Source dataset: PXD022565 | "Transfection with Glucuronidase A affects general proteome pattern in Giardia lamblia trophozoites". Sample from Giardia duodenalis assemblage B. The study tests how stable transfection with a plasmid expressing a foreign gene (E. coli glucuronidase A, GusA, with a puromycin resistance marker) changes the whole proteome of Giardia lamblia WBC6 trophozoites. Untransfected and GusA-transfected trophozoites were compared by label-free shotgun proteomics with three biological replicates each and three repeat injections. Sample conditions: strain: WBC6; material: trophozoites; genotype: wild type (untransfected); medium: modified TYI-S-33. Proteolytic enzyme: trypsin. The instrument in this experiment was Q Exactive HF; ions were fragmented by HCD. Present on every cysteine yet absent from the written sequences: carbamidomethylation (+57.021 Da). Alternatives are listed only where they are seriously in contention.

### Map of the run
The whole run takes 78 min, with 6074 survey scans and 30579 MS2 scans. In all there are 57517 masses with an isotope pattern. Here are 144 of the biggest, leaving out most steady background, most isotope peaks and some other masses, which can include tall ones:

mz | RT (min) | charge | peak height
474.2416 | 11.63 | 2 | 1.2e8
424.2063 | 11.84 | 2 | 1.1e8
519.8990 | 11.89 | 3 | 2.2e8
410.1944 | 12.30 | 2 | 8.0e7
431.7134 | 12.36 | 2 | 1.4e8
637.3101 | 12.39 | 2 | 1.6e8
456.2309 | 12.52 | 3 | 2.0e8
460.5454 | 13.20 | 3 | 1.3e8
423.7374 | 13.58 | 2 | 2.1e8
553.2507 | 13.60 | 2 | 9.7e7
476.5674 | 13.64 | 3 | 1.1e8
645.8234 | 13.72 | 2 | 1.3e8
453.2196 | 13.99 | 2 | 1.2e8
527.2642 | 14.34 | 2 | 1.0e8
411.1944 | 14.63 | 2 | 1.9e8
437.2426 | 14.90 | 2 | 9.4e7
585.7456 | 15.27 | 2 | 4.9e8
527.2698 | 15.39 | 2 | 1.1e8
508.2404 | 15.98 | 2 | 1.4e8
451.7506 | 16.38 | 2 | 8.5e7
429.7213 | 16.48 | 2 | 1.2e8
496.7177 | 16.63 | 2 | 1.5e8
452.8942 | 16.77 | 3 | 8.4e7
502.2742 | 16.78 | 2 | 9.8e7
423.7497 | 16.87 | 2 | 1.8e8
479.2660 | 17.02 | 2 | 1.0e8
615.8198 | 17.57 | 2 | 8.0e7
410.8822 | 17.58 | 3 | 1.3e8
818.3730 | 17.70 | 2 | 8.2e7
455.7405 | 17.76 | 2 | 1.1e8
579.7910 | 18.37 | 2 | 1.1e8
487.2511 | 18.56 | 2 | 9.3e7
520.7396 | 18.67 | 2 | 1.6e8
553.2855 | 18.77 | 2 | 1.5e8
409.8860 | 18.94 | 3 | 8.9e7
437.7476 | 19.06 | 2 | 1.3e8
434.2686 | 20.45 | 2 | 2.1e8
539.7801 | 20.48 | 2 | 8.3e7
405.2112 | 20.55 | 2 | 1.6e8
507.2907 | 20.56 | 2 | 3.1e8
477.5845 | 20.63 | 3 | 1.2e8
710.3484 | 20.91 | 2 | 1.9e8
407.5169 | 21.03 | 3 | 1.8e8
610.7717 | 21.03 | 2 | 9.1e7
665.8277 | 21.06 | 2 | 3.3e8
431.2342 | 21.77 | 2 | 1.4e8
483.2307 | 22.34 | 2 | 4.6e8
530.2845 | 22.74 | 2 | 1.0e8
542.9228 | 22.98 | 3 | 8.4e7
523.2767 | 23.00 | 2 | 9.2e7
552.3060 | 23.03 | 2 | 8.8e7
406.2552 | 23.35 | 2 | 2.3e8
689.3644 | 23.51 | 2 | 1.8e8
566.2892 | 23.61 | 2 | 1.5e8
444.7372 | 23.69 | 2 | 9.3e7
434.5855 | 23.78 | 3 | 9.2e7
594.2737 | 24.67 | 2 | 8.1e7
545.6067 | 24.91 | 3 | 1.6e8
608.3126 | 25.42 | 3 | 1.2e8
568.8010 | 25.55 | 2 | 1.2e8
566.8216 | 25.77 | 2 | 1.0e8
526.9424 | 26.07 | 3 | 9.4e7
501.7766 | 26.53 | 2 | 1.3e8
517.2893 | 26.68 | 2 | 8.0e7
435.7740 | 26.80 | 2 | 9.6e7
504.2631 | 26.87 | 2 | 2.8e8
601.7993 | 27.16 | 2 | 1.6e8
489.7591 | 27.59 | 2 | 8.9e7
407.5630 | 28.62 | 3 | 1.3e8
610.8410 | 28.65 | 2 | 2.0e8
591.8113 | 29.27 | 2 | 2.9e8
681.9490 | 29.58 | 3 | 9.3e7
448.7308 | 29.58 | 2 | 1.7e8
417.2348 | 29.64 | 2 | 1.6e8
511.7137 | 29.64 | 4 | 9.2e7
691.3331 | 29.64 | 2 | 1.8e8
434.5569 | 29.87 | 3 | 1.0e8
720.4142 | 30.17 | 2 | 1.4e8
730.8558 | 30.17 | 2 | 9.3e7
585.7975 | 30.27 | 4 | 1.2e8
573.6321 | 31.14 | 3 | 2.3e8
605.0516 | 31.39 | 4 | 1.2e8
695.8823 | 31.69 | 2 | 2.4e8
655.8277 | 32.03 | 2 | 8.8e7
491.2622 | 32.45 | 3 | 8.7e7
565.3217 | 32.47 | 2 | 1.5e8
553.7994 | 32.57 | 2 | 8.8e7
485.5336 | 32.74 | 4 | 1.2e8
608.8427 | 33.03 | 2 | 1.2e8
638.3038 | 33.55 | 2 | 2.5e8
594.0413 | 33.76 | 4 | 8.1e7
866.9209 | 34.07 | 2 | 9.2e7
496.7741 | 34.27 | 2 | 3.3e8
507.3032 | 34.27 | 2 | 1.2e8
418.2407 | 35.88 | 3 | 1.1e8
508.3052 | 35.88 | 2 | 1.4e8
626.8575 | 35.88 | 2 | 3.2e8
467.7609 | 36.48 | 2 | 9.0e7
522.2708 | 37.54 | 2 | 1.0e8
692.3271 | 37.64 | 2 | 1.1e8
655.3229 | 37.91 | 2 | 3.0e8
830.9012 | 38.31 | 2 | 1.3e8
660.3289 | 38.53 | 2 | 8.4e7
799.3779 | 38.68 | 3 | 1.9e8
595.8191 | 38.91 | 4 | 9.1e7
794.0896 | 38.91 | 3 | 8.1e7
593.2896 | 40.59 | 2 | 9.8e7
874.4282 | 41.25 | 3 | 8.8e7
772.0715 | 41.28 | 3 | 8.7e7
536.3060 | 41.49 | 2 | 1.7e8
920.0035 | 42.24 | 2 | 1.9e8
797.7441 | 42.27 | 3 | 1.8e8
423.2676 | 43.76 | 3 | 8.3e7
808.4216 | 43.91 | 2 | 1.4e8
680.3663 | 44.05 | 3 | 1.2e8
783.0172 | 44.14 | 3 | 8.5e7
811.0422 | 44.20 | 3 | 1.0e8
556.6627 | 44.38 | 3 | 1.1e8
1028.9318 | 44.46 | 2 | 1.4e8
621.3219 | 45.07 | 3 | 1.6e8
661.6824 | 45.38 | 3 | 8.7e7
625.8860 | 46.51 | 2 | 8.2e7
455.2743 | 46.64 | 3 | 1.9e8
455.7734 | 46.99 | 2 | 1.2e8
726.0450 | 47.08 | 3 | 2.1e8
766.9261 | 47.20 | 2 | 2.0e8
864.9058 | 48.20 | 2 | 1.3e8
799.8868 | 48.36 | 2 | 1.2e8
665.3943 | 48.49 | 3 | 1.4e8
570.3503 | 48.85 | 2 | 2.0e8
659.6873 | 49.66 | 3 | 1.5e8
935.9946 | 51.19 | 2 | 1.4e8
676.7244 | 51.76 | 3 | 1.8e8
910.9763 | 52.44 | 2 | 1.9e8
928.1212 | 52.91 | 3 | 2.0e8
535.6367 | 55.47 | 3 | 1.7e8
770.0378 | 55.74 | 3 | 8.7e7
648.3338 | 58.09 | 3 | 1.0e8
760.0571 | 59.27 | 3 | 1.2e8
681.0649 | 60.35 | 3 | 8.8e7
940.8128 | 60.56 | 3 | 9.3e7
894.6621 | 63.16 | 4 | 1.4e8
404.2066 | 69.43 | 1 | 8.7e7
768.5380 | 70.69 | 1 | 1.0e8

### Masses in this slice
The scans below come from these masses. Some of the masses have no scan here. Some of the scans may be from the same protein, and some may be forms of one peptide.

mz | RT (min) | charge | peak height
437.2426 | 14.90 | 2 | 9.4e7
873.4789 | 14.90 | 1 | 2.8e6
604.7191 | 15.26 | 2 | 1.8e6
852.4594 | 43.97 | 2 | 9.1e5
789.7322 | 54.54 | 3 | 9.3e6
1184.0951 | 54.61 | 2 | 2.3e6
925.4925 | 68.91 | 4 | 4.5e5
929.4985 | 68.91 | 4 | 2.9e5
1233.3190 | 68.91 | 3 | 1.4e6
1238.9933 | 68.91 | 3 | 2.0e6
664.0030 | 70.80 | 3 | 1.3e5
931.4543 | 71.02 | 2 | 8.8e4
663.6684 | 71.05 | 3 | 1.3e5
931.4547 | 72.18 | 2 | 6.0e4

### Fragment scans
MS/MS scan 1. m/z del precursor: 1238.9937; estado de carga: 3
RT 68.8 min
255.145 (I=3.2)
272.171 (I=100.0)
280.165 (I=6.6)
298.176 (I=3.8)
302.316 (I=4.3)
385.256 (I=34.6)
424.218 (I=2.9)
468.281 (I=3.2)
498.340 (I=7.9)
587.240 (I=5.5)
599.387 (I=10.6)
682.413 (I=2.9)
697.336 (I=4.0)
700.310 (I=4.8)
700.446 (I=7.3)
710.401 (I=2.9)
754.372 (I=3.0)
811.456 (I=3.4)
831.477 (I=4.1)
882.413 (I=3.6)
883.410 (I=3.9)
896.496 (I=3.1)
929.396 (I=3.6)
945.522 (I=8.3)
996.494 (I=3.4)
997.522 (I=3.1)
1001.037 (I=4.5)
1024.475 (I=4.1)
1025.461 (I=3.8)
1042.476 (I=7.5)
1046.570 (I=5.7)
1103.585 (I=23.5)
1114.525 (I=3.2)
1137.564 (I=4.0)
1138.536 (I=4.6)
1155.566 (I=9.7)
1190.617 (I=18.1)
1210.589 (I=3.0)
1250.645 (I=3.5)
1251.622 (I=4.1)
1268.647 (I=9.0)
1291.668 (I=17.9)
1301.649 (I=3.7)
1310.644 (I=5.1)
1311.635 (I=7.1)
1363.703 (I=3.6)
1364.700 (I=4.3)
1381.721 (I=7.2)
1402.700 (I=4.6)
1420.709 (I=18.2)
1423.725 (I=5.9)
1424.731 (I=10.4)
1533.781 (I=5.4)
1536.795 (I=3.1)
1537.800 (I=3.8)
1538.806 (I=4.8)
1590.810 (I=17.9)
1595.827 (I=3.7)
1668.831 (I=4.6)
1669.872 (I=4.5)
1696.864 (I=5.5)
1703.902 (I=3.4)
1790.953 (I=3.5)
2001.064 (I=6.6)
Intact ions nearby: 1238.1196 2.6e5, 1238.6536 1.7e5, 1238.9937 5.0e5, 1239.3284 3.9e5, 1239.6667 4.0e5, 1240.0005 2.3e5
Ions assigned: 272.171 is y2+ +PR; 385.256 is y3+ +I; 498.340 is y4+ +L; 599.387 is y5+ +T; 831.477 is y7+ +MT; 945.522 is y8+ +N; 1046.570 is y9+ +T; 1103.585 is y10+ +G; 1190.617 is y11+ +S; 1291.668 is y12+ +T; 1420.709 is y13+ +E; 1533.781 is y14+ +I; 1590.810 is y15+ +G; 1703.902 is y16+ +L; 587.240 is b7+; 929.396 is b10+ +IND; 1042.476 is b11+ +I; 1155.566 is b12+ +L; 1268.647 is b13+ +L; 1381.721 is b14+ +L; 1595.827 is b16+ +DV; 1696.864 is b17+ +T; 255.145 is y2-NH3+; 1402.700 is y13-H2O+; 1024.475 is b11-H2O+; 1025.461 is b11-NH3+; 1137.564 is b12-H2O+; 1138.536 is b12-NH3+; 1250.645 is b13-H2O+; 1251.622 is b13-NH3+; 1364.700 is b14-NH3+
Rank 1: DQAGSGAINDILLLDVTP(ox)LSLGIETSGTNMTTLIPR picked at isotope +2 [90%]
Source protein: Cytosolic HSP70 (QR46_4664, A0A132NNL3)

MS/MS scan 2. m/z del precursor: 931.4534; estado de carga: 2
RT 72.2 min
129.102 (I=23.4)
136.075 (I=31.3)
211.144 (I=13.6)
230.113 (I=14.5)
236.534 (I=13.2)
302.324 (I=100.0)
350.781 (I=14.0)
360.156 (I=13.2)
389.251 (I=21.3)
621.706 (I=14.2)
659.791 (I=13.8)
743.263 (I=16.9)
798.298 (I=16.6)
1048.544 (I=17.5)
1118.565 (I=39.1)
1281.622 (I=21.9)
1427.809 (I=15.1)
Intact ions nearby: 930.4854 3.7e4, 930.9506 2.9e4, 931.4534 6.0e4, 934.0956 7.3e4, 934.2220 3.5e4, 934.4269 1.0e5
Ions assigned: 389.251 is y3+ +TIR; 1118.565 is y10+; 1281.622 is y11+ +Y; 360.156 is b3-H2O+; 136.075 is imm. Y
Rank 1: ETFTTYADNQTTVTIR picked at isotope +1 [60%]; something else [40%]
Source protein: Cytosolic HSP70 (QR46_4664, A0A132NNL3), if the peptide is right

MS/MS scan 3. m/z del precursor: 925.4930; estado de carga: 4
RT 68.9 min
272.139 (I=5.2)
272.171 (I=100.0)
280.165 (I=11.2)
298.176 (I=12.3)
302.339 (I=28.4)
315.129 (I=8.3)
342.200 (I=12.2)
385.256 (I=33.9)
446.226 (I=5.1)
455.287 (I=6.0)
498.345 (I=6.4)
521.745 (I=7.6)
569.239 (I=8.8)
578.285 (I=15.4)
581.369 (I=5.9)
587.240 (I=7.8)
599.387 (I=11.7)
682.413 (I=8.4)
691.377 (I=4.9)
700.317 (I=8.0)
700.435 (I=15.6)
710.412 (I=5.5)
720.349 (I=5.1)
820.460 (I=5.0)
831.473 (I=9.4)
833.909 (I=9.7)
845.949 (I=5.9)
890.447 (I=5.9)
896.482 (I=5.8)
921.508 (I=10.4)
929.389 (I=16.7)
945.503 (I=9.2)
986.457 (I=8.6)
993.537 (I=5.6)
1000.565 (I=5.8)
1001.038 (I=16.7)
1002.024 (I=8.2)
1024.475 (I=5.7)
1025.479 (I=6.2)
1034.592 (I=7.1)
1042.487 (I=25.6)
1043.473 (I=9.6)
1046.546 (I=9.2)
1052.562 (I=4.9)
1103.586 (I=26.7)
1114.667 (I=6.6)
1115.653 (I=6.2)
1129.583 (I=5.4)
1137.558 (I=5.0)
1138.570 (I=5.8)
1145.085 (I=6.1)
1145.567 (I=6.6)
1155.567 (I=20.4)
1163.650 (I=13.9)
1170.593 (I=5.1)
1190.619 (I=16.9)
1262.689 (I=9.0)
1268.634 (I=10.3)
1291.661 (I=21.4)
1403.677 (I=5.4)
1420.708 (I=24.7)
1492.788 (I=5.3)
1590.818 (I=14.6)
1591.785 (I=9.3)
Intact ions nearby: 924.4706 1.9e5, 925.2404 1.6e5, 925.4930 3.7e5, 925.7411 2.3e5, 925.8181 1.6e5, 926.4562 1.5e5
Ions assigned: 272.171 is y2+ +PR; 385.256 is y3+ +I; 498.345 is y4+ +L; 599.387 is y5+ +T; 700.435 is y6+ +T; 831.473 is y7+ +M; 945.503 is y8+ +N; 1103.586 is y10+ +GT; 1190.619 is y11+ +S; 1291.661 is y12+ +T; 1420.708 is y13+ +E; 1590.818 is y15+ +GI; 1001.038 is y19++; 315.129 is b3+ +DQA; 587.240 is b7+; 700.317 is b8+ +I; 929.389 is b10+ +ND; 1042.487 is b11+ +I; 1155.567 is b12+ +L; 1268.634 is b13+ +L; 581.369 is y5-H2O+; 682.413 is y6-H2O+; 1403.677 is y13-NH3+; 1262.689 is y24-H2O++; 569.239 is b7-H2O+; 1024.475 is b11-H2O+; 1137.558 is b12-H2O+; 280.165 is int VTP-H2O; 298.176 is int VTP; 342.200 is int DIL; 455.287 is int DILL; 1025.479 is b11-H2O+ isotope; 1138.570 is b12-H2O+ isotope
Rank 1: DQAGSGAINDILLLDVTPLSLGIETSGTNMTTLIPR picked at isotope +2 [99%]
Source protein: Cytosolic HSP70 (QR46_4664, A0A132NNL3)

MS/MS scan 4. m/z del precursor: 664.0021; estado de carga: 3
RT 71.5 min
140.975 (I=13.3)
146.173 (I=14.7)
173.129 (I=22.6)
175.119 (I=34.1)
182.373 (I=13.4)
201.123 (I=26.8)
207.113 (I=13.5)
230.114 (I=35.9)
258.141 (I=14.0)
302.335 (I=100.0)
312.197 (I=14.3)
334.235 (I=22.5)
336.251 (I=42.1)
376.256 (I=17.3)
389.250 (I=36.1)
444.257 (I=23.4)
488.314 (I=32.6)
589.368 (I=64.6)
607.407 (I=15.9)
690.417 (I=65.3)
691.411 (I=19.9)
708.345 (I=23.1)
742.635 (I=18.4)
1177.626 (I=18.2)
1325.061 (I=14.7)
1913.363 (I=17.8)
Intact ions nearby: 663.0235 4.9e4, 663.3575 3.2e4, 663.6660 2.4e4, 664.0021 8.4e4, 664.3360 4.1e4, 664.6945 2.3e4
Ions assigned: 175.119 is y1+ +R; 389.250 is y3+ +TI; 488.314 is y4+ +V; 589.368 is y5+ +T; 690.417 is y6+ +T; 258.141 is b2+ +KE; 708.345 is b6+
Rank 1: KETFTTYADNQTTVTIR picked at isotope +1 [90%]
Source protein: Cytosolic HSP70 (QR46_4664, A0A132NNL3)

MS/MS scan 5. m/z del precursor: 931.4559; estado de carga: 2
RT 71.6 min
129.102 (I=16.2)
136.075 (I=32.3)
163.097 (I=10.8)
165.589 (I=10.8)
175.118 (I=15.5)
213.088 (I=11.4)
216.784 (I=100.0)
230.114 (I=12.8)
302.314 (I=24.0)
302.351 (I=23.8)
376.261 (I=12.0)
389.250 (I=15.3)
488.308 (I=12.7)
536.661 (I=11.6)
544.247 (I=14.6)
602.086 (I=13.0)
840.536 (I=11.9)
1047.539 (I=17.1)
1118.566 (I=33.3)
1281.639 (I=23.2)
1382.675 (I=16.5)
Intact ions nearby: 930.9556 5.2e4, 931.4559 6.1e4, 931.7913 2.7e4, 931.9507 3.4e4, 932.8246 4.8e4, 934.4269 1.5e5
Ions assigned: 175.118 is y1+ +R; 389.250 is y3+ +TI; 1047.539 is y9+; 1118.566 is y10+ +A; 1281.639 is y11+ +Y; 1382.675 is y12+ +T; 213.088 is b2-H2O+; 136.075 is imm. Y
Rank 1: ETFTTYADNQTTVTIR picked at isotope +1 [90%]
Source protein: Cytosolic HSP70 (QR46_4664, A0A132NNL3)

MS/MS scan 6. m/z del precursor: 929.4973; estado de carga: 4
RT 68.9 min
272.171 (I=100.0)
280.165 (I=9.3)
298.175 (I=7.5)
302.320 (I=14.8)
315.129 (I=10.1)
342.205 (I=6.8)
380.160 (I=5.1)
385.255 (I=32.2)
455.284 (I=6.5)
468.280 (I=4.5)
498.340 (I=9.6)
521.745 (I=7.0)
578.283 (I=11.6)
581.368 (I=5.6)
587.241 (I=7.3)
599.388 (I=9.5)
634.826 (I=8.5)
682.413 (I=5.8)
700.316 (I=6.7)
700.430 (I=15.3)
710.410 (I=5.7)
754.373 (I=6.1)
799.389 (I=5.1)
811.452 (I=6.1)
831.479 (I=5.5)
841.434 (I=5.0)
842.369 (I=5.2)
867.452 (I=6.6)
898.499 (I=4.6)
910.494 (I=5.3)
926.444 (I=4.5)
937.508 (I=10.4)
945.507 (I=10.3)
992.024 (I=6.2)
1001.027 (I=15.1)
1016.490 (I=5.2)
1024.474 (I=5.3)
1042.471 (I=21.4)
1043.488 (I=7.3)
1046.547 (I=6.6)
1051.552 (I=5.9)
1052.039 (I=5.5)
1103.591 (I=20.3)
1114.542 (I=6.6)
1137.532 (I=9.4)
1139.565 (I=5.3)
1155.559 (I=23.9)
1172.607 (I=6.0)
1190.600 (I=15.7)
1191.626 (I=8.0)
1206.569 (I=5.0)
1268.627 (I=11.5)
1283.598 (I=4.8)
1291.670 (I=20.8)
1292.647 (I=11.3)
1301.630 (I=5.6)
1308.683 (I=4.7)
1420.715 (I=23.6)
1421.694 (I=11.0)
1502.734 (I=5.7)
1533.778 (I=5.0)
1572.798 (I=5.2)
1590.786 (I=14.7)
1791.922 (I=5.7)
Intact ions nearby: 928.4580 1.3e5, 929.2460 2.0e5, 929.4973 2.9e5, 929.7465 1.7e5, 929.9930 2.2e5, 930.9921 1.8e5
Ions assigned: 272.171 is y2+ +PR; 385.255 is y3+ +I; 498.340 is y4+ +L; 599.388 is y5+ +T; 700.430 is y6+ +T; 831.479 is y7+ +M; 945.507 is y8+ +N; 1046.547 is y9+ +T; 1103.591 is y10+ +G; 1190.600 is y11+ +S; 1291.670 is y12+ +T; 1420.715 is y13+ +E; 1533.778 is y14+ +I; 1590.786 is y15+ +G; 315.129 is b3+ +DQA; 587.241 is b7+; 700.316 is b8+ +I; 1042.471 is b11+ +NDI; 1155.559 is b12+ +L; 1268.627 is b13+ +L; 581.368 is y5-H2O+; 682.413 is y6-H2O+; 342.205 is y6-NH3++; 1172.607 is y11-H2O+; 1572.798 is y15-H2O+; 1024.474 is b11-H2O+; 1137.532 is b12-H2O+; 1791.922 is b18-H2O+; 455.284 is int DILL
Rank 1: DQAGSGAINDILLLDVTP(ox)LSLGIETSGTNMTTLIPR picked at isotope +2 [90%]
Source protein: Cytosolic HSP70 (QR46_4664, A0A132NNL3)

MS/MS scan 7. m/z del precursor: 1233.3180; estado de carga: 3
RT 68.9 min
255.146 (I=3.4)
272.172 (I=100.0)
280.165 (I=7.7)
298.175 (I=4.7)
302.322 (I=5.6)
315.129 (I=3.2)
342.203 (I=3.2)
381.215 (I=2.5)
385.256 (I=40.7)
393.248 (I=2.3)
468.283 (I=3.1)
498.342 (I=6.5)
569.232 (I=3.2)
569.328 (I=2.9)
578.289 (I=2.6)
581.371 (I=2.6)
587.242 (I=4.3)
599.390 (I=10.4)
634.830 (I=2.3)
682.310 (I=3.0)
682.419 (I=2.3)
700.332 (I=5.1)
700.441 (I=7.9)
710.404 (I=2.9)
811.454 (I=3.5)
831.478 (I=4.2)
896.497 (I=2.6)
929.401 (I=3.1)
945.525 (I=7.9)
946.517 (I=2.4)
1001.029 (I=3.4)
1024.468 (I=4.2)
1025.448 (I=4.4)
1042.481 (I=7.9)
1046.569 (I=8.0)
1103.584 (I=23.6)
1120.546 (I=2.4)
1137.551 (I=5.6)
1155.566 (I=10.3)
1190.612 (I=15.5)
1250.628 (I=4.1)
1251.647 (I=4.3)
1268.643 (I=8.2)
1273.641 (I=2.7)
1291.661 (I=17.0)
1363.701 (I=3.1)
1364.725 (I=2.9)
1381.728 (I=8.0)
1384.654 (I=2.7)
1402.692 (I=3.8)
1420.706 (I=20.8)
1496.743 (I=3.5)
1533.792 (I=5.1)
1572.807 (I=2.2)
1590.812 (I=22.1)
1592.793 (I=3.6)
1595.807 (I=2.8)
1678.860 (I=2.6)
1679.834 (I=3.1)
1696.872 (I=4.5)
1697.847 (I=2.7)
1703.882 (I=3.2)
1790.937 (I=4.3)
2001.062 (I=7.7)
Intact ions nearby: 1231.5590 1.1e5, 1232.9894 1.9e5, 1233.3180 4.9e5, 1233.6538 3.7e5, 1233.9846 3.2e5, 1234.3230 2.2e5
Ions assigned: 272.172 is y2+ +PR; 385.256 is y3+ +I; 498.342 is y4+ +L; 599.390 is y5+ +T; 700.441 is y6+ +T; 831.478 is y7+ +M; 945.525 is y8+ +N; 1046.569 is y9+ +T; 1103.584 is y10+ +G; 1190.612 is y11+ +S; 1291.661 is y12+ +T; 1420.706 is y13+ +E; 1533.792 is y14+ +I; 1590.812 is y15+ +G; 1703.882 is y16+ +L; 1790.937 is y17+ +S; 2001.062 is y19+ +PL; 1001.029 is y19++; 315.129 is b3+ +DQA; 587.242 is b7+; 700.332 is b8+ +I; 929.401 is b10+ +ND; 1042.481 is b11+ +I; 1155.566 is b12+ +L; 1268.643 is b13+ +L; 1381.728 is b14+ +L; 1496.743 is b15+ +D; 1595.807 is b16+ +V; 1696.872 is b17+ +T; 255.146 is y2-NH3+; 581.371 is y5-H2O+; 682.419 is y6-H2O+; 342.203 is y6-NH3++; 1273.641 is y12-H2O+; 1402.692 is y13-H2O+; 1572.807 is y15-H2O+; 569.232 is b7-H2O+; 682.310 is b8-H2O+; 1024.468 is b11-H2O+; 1025.448 is b11-NH3+; 1137.551 is b12-H2O+; 1250.628 is b13-H2O+; 1363.701 is b14-H2O+; 1364.725 is b14-NH3+; 1678.860 is b17-H2O+; 1679.834 is b17-NH3+; 280.165 is int VTP-H2O; 298.175 is int VTP; 468.283 is int PLSLG
Rank 1: DQAGSGAINDILLLDVTPLSLGIETSGTNMTTLIPR picked at isotope +1 [99%]
Source protein: Cytosolic HSP70 (QR46_4664, A0A132NNL3)

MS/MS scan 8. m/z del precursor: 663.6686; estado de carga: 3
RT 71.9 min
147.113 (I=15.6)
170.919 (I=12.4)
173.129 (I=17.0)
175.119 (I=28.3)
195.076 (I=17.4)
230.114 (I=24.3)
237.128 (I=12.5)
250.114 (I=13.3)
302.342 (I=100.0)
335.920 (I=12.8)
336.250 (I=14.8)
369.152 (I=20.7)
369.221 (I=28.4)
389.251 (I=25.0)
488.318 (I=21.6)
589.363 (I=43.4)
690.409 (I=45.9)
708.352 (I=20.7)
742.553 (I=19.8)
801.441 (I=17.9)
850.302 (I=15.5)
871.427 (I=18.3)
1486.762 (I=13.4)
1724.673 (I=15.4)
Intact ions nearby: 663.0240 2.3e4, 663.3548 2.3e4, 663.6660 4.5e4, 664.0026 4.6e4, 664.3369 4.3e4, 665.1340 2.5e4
Ions assigned: 175.119 is y1+ +R; 389.251 is y3+ +TI; 488.318 is y4+ +V; 589.363 is y5+ +T; 690.409 is y6+ +T; 708.352 is b6+; 871.427 is b7+ +Y; 801.441 is y7-NH3+
Rank 1: KETFTTYADNQTTVTIR [90%]
Source protein: Cytosolic HSP70 (QR46_4664, A0A132NNL3)

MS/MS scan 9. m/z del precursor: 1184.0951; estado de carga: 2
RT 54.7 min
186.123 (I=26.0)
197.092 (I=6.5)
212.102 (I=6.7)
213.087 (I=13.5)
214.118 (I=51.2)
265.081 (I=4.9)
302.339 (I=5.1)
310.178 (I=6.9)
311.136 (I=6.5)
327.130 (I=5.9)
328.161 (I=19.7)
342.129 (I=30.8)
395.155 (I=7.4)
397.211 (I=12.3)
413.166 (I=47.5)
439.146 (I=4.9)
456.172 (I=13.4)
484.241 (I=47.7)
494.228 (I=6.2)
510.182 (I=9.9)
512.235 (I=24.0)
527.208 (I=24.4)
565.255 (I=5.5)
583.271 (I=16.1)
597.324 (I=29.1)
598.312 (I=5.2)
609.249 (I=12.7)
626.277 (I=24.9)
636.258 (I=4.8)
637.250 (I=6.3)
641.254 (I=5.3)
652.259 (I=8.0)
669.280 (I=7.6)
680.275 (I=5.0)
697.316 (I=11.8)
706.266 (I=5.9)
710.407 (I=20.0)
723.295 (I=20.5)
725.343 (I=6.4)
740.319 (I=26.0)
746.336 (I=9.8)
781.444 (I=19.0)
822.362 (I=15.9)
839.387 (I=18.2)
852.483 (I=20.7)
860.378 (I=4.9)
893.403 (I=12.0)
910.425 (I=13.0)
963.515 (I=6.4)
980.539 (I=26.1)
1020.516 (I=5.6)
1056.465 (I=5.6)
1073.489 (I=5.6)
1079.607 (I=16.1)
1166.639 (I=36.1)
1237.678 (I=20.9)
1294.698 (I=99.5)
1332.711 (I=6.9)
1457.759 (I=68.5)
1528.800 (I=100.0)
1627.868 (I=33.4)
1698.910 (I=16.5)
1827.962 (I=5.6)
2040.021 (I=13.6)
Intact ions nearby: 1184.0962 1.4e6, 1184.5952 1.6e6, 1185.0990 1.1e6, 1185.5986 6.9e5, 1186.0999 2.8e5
Ions assigned: 310.178 is y2+ +YK; 397.211 is y3+ +S; 484.241 is y4+ +S; 597.324 is y5+ +L; 710.407 is y6+ +L; 781.444 is y7+ +A; 852.483 is y8+ +A; 980.539 is y9+ +Q; 1079.607 is y10+ +V; 1166.639 is y11+ +S; 1237.678 is y12+ +A; 1294.698 is y13+ +G; 1457.759 is y14+ +Y; 1528.800 is y15+ +A; 1627.868 is y16+ +V; 1698.910 is y17+ +A; 1827.962 is y18+ +E; 2040.021 is y20+ +PD; 1020.516 is y20++; 214.118 is b2+ +NV; 328.161 is b3+ +N; 669.280 is b6+ +PDE; 740.319 is b7+ +A; 839.387 is b8+ +V; 910.425 is b9+ +A; 1073.489 is b10+ +Y; 963.515 is y9-NH3+; 197.092 is b2-NH3+; 311.136 is b3-NH3+; 652.259 is b6-NH3+; 723.295 is b7-NH3+; 822.362 is b8-NH3+; 893.403 is b9-NH3+; 1056.465 is b10-NH3+; 186.123 is a2+; 212.102 is int NP; 213.087 is int PD; 327.130 is int NPD; 342.129 is int PDE; 413.166 is int PDEA; 456.172 is int NPDE; 512.235 is int PDEAV; 583.271 is int PDEAVA
Rank 1: NVNPDEAVAYGASVQAALLSSYK [99%]
Source protein: Cytosolic HSP70 (QR46_4664, A0A132NNL3)

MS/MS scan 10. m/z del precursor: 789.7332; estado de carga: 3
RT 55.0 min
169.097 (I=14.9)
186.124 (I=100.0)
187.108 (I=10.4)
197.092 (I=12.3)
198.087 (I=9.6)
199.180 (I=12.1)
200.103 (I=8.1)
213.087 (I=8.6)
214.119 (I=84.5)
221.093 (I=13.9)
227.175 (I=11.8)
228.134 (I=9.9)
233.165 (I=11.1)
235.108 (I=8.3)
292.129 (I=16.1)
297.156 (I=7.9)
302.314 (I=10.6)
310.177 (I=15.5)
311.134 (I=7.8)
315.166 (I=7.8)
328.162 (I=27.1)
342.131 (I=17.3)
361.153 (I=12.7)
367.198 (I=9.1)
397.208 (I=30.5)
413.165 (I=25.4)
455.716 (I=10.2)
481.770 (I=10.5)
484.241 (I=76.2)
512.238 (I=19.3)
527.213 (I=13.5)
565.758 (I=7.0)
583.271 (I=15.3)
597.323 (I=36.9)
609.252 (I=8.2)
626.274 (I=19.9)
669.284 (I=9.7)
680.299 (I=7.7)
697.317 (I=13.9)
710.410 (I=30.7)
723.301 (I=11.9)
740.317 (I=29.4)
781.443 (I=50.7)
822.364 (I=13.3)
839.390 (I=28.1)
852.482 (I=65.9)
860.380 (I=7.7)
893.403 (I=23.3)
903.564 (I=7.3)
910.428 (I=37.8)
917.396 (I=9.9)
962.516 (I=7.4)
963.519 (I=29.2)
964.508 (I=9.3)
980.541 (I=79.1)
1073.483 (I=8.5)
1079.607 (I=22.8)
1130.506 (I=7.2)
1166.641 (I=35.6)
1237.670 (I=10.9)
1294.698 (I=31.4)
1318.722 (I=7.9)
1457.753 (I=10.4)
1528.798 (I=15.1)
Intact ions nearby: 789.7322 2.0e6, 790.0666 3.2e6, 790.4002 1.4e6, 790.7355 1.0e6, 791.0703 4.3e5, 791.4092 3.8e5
Same neutral mass as scan 9, in a different charge state and at about the same time. Recurring here: scan 9's y8+, y9+, y10+, y11+, y12+, y13+, y14+ and y15+.
Ions assigned: 310.177 is y2+ +YK; 397.208 is y3+ +S; 484.241 is y4+ +S; 597.323 is y5+ +L; 710.410 is y6+ +L; 781.443 is y7+ +A; 852.482 is y8+ +A; 980.541 is y9+ +Q; 1079.607 is y10+ +V; 1166.641 is y11+ +S; 1237.670 is y12+ +A; 1294.698 is y13+ +G; 1457.753 is y14+ +Y; 1528.798 is y15+ +A; 214.119 is b2+ +NV; 328.162 is b3+ +N; 669.284 is b6+ +PDE; 740.317 is b7+ +A; 839.390 is b8+ +V; 910.428 is b9+ +A; 1073.483 is b10+ +Y; 1130.506 is b11+ +G; 963.519 is y9-NH3+; 481.770 is y9-H2O++; 197.092 is b2-NH3+; 311.134 is b3-NH3+; 723.301 is b7-NH3+; 822.364 is b8-NH3+; 893.403 is b9-NH3+; 186.124 is a2+; 169.097 is int SV-H2O; 187.108 is int SV; 199.180 is int LL-CO; 200.103 is int QA; 213.087 is int PD; 221.093 is int YG; 227.175 is int LL; 228.134 is int VQ; 235.108 is int AY; 292.129 is int AYG; 297.156 is int SVQ-H2O; 315.166 is int SVQ; 342.131 is int PDE; 413.165 is int PDEA; 512.238 is int PDEAV; 583.271 is int PDEAVA
Rank 1: NVNPDEAVAYGASVQAALLSSYK [99%]
Source protein: Cytosolic HSP70 (QR46_4664, A0A132NNL3)

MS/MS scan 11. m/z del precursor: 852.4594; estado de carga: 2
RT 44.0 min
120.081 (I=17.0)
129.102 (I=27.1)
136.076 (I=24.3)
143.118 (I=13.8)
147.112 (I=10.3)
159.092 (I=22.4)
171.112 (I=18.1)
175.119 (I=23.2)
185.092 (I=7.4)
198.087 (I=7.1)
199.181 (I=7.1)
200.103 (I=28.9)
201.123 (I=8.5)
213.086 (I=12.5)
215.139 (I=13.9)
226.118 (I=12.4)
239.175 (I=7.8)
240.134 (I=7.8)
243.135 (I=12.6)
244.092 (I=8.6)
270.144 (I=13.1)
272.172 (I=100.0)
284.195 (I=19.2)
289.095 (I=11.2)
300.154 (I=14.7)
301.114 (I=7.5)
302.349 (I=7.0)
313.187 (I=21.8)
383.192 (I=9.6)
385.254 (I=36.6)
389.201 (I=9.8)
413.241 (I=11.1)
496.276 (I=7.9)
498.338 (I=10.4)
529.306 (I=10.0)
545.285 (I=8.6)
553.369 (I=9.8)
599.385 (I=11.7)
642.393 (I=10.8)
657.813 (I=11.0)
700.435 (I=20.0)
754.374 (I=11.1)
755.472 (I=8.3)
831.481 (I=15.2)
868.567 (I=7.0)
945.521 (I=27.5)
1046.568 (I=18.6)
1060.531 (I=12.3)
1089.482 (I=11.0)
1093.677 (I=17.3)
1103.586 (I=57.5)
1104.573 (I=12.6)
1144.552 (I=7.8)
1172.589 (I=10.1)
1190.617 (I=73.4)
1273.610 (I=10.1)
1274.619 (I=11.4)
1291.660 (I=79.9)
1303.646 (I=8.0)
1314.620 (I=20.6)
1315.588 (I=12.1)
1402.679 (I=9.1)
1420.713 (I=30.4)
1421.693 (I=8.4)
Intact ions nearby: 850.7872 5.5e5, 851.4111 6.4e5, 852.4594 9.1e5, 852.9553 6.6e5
Ions assigned: 175.119 is y1+ +R; 272.172 is y2+ +P; 385.254 is y3+ +I; 498.338 is y4+ +L; 599.385 is y5+ +T; 700.435 is y6+ +T; 831.481 is y7+ +M; 945.521 is y8+ +N; 1046.568 is y9+ +T; 1103.586 is y10+ +G; 1190.617 is y11+ +S; 1291.660 is y12+ +T; 1420.713 is y13+ +E; 171.112 is b2+ +LG; 284.195 is b3+ +I; 413.241 is b4+ +E; 1172.589 is y11-H2O+; 1274.619 is y12-NH3+; 1402.679 is y13-H2O+; 496.276 is b5-H2O+; 143.118 is a2+; 215.139 is int TL; 243.135 is int IE; 300.154 is int GIE
Rank 1: LGIETSGTNMTTLIPR [90%]
Source protein: Cytosolic HSP70 (QR46_4664, A0A132NNL3)

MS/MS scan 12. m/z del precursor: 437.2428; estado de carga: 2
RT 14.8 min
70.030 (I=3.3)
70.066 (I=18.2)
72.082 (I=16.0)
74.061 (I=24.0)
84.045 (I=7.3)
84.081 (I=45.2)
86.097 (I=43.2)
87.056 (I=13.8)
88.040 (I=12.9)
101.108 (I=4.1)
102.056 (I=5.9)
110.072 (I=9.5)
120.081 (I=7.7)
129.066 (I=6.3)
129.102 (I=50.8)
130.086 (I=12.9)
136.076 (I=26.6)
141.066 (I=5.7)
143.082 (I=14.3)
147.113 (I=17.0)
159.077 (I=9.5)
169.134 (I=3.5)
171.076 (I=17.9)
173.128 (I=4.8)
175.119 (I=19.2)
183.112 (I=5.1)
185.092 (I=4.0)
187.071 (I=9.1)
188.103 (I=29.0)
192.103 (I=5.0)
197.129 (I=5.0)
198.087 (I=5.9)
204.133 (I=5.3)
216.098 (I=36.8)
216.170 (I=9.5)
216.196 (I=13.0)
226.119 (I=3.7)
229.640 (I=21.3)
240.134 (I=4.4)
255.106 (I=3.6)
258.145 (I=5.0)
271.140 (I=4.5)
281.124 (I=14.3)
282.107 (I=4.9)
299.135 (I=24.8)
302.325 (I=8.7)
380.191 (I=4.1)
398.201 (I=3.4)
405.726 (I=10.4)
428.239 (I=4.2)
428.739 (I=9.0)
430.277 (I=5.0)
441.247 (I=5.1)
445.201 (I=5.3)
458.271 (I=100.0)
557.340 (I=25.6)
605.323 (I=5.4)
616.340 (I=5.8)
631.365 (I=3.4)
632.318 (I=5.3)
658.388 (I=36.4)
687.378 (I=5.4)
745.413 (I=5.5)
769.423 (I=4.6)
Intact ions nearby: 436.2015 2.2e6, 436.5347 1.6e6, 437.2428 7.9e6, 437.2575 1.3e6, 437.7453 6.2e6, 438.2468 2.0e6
Ions assigned: 175.119 is y1+ +R; 458.271 is y4+ +PVS; 229.640 is y4++; 557.340 is y5+ +V; 658.388 is y6+ +T; 216.098 is b2+ +NT; 441.247 is y4-NH3+; 198.087 is b2-H2O+; 299.135 is b3-H2O+; 398.201 is b4-H2O+; 87.056 is a1+; 188.103 is a2+; 428.239 is parent-H2O++; 169.134 is int VP-CO; 197.129 is int VP; 70.066 is imm. P; 72.082 is imm. V; 74.061 is imm. T
Rank 1: NTTVPVSR [99%]
Source protein: Cytosolic HSP70 (QR46_4664, A0A132NNL3)

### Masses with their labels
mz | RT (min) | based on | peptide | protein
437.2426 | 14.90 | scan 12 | NTTVPVSR | Cytosolic HSP70 (A0A132NNL3)
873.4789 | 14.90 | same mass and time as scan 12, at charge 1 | NTTVPVSR | Cytosolic HSP70 (A0A132NNL3)
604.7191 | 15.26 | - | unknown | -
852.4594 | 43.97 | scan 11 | LGIETSGTNMTTLIPR | Cytosolic HSP70 (A0A132NNL3)
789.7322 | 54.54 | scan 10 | NVNPDEAVAYGASVQAALLSSYK | Cytosolic HSP70 (A0A132NNL3)
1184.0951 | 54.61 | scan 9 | NVNPDEAVAYGASVQAALLSSYK | Cytosolic HSP70 (A0A132NNL3)
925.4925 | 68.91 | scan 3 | DQAGSGAINDILLLDVTPLSLGIETSGTNMTTLIPR picked at isotope +2 | Cytosolic HSP70 (A0A132NNL3)
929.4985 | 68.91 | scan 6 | DQAGSGAINDILLLDVTP(ox)LSLGIETSGTNMTTLIPR picked at isotope +2 | Cytosolic HSP70 (A0A132NNL3)
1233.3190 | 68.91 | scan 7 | DQAGSGAINDILLLDVTPLSLGIETSGTNMTTLIPR picked at isotope +1 | Cytosolic HSP70 (A0A132NNL3)
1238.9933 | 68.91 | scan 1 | DQAGSGAINDILLLDVTP(ox)LSLGIETSGTNMTTLIPR picked at isotope +2 | Cytosolic HSP70 (A0A132NNL3)
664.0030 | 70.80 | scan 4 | KETFTTYADNQTTVTIR picked at isotope +1 | Cytosolic HSP70 (A0A132NNL3)
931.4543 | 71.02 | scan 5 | ETFTTYADNQTTVTIR picked at isotope +1 | Cytosolic HSP70 (A0A132NNL3)
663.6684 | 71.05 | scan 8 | KETFTTYADNQTTVTIR | Cytosolic HSP70 (A0A132NNL3)
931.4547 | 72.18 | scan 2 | ETFTTYADNQTTVTIR picked at isotope +1 (uncertain) | Cytosolic HSP70 (A0A132NNL3), if the peptide is right

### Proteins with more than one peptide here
- Scans 1, 3, 4, 5, 6, 7, 8, 9, 10, 11 and 12: 6 peptides of Cytosolic HSP70 (QR46_4664, A0A132NNL3). These scans cover residues 387-470 of its 685 residues. Scan 2 may belong here too.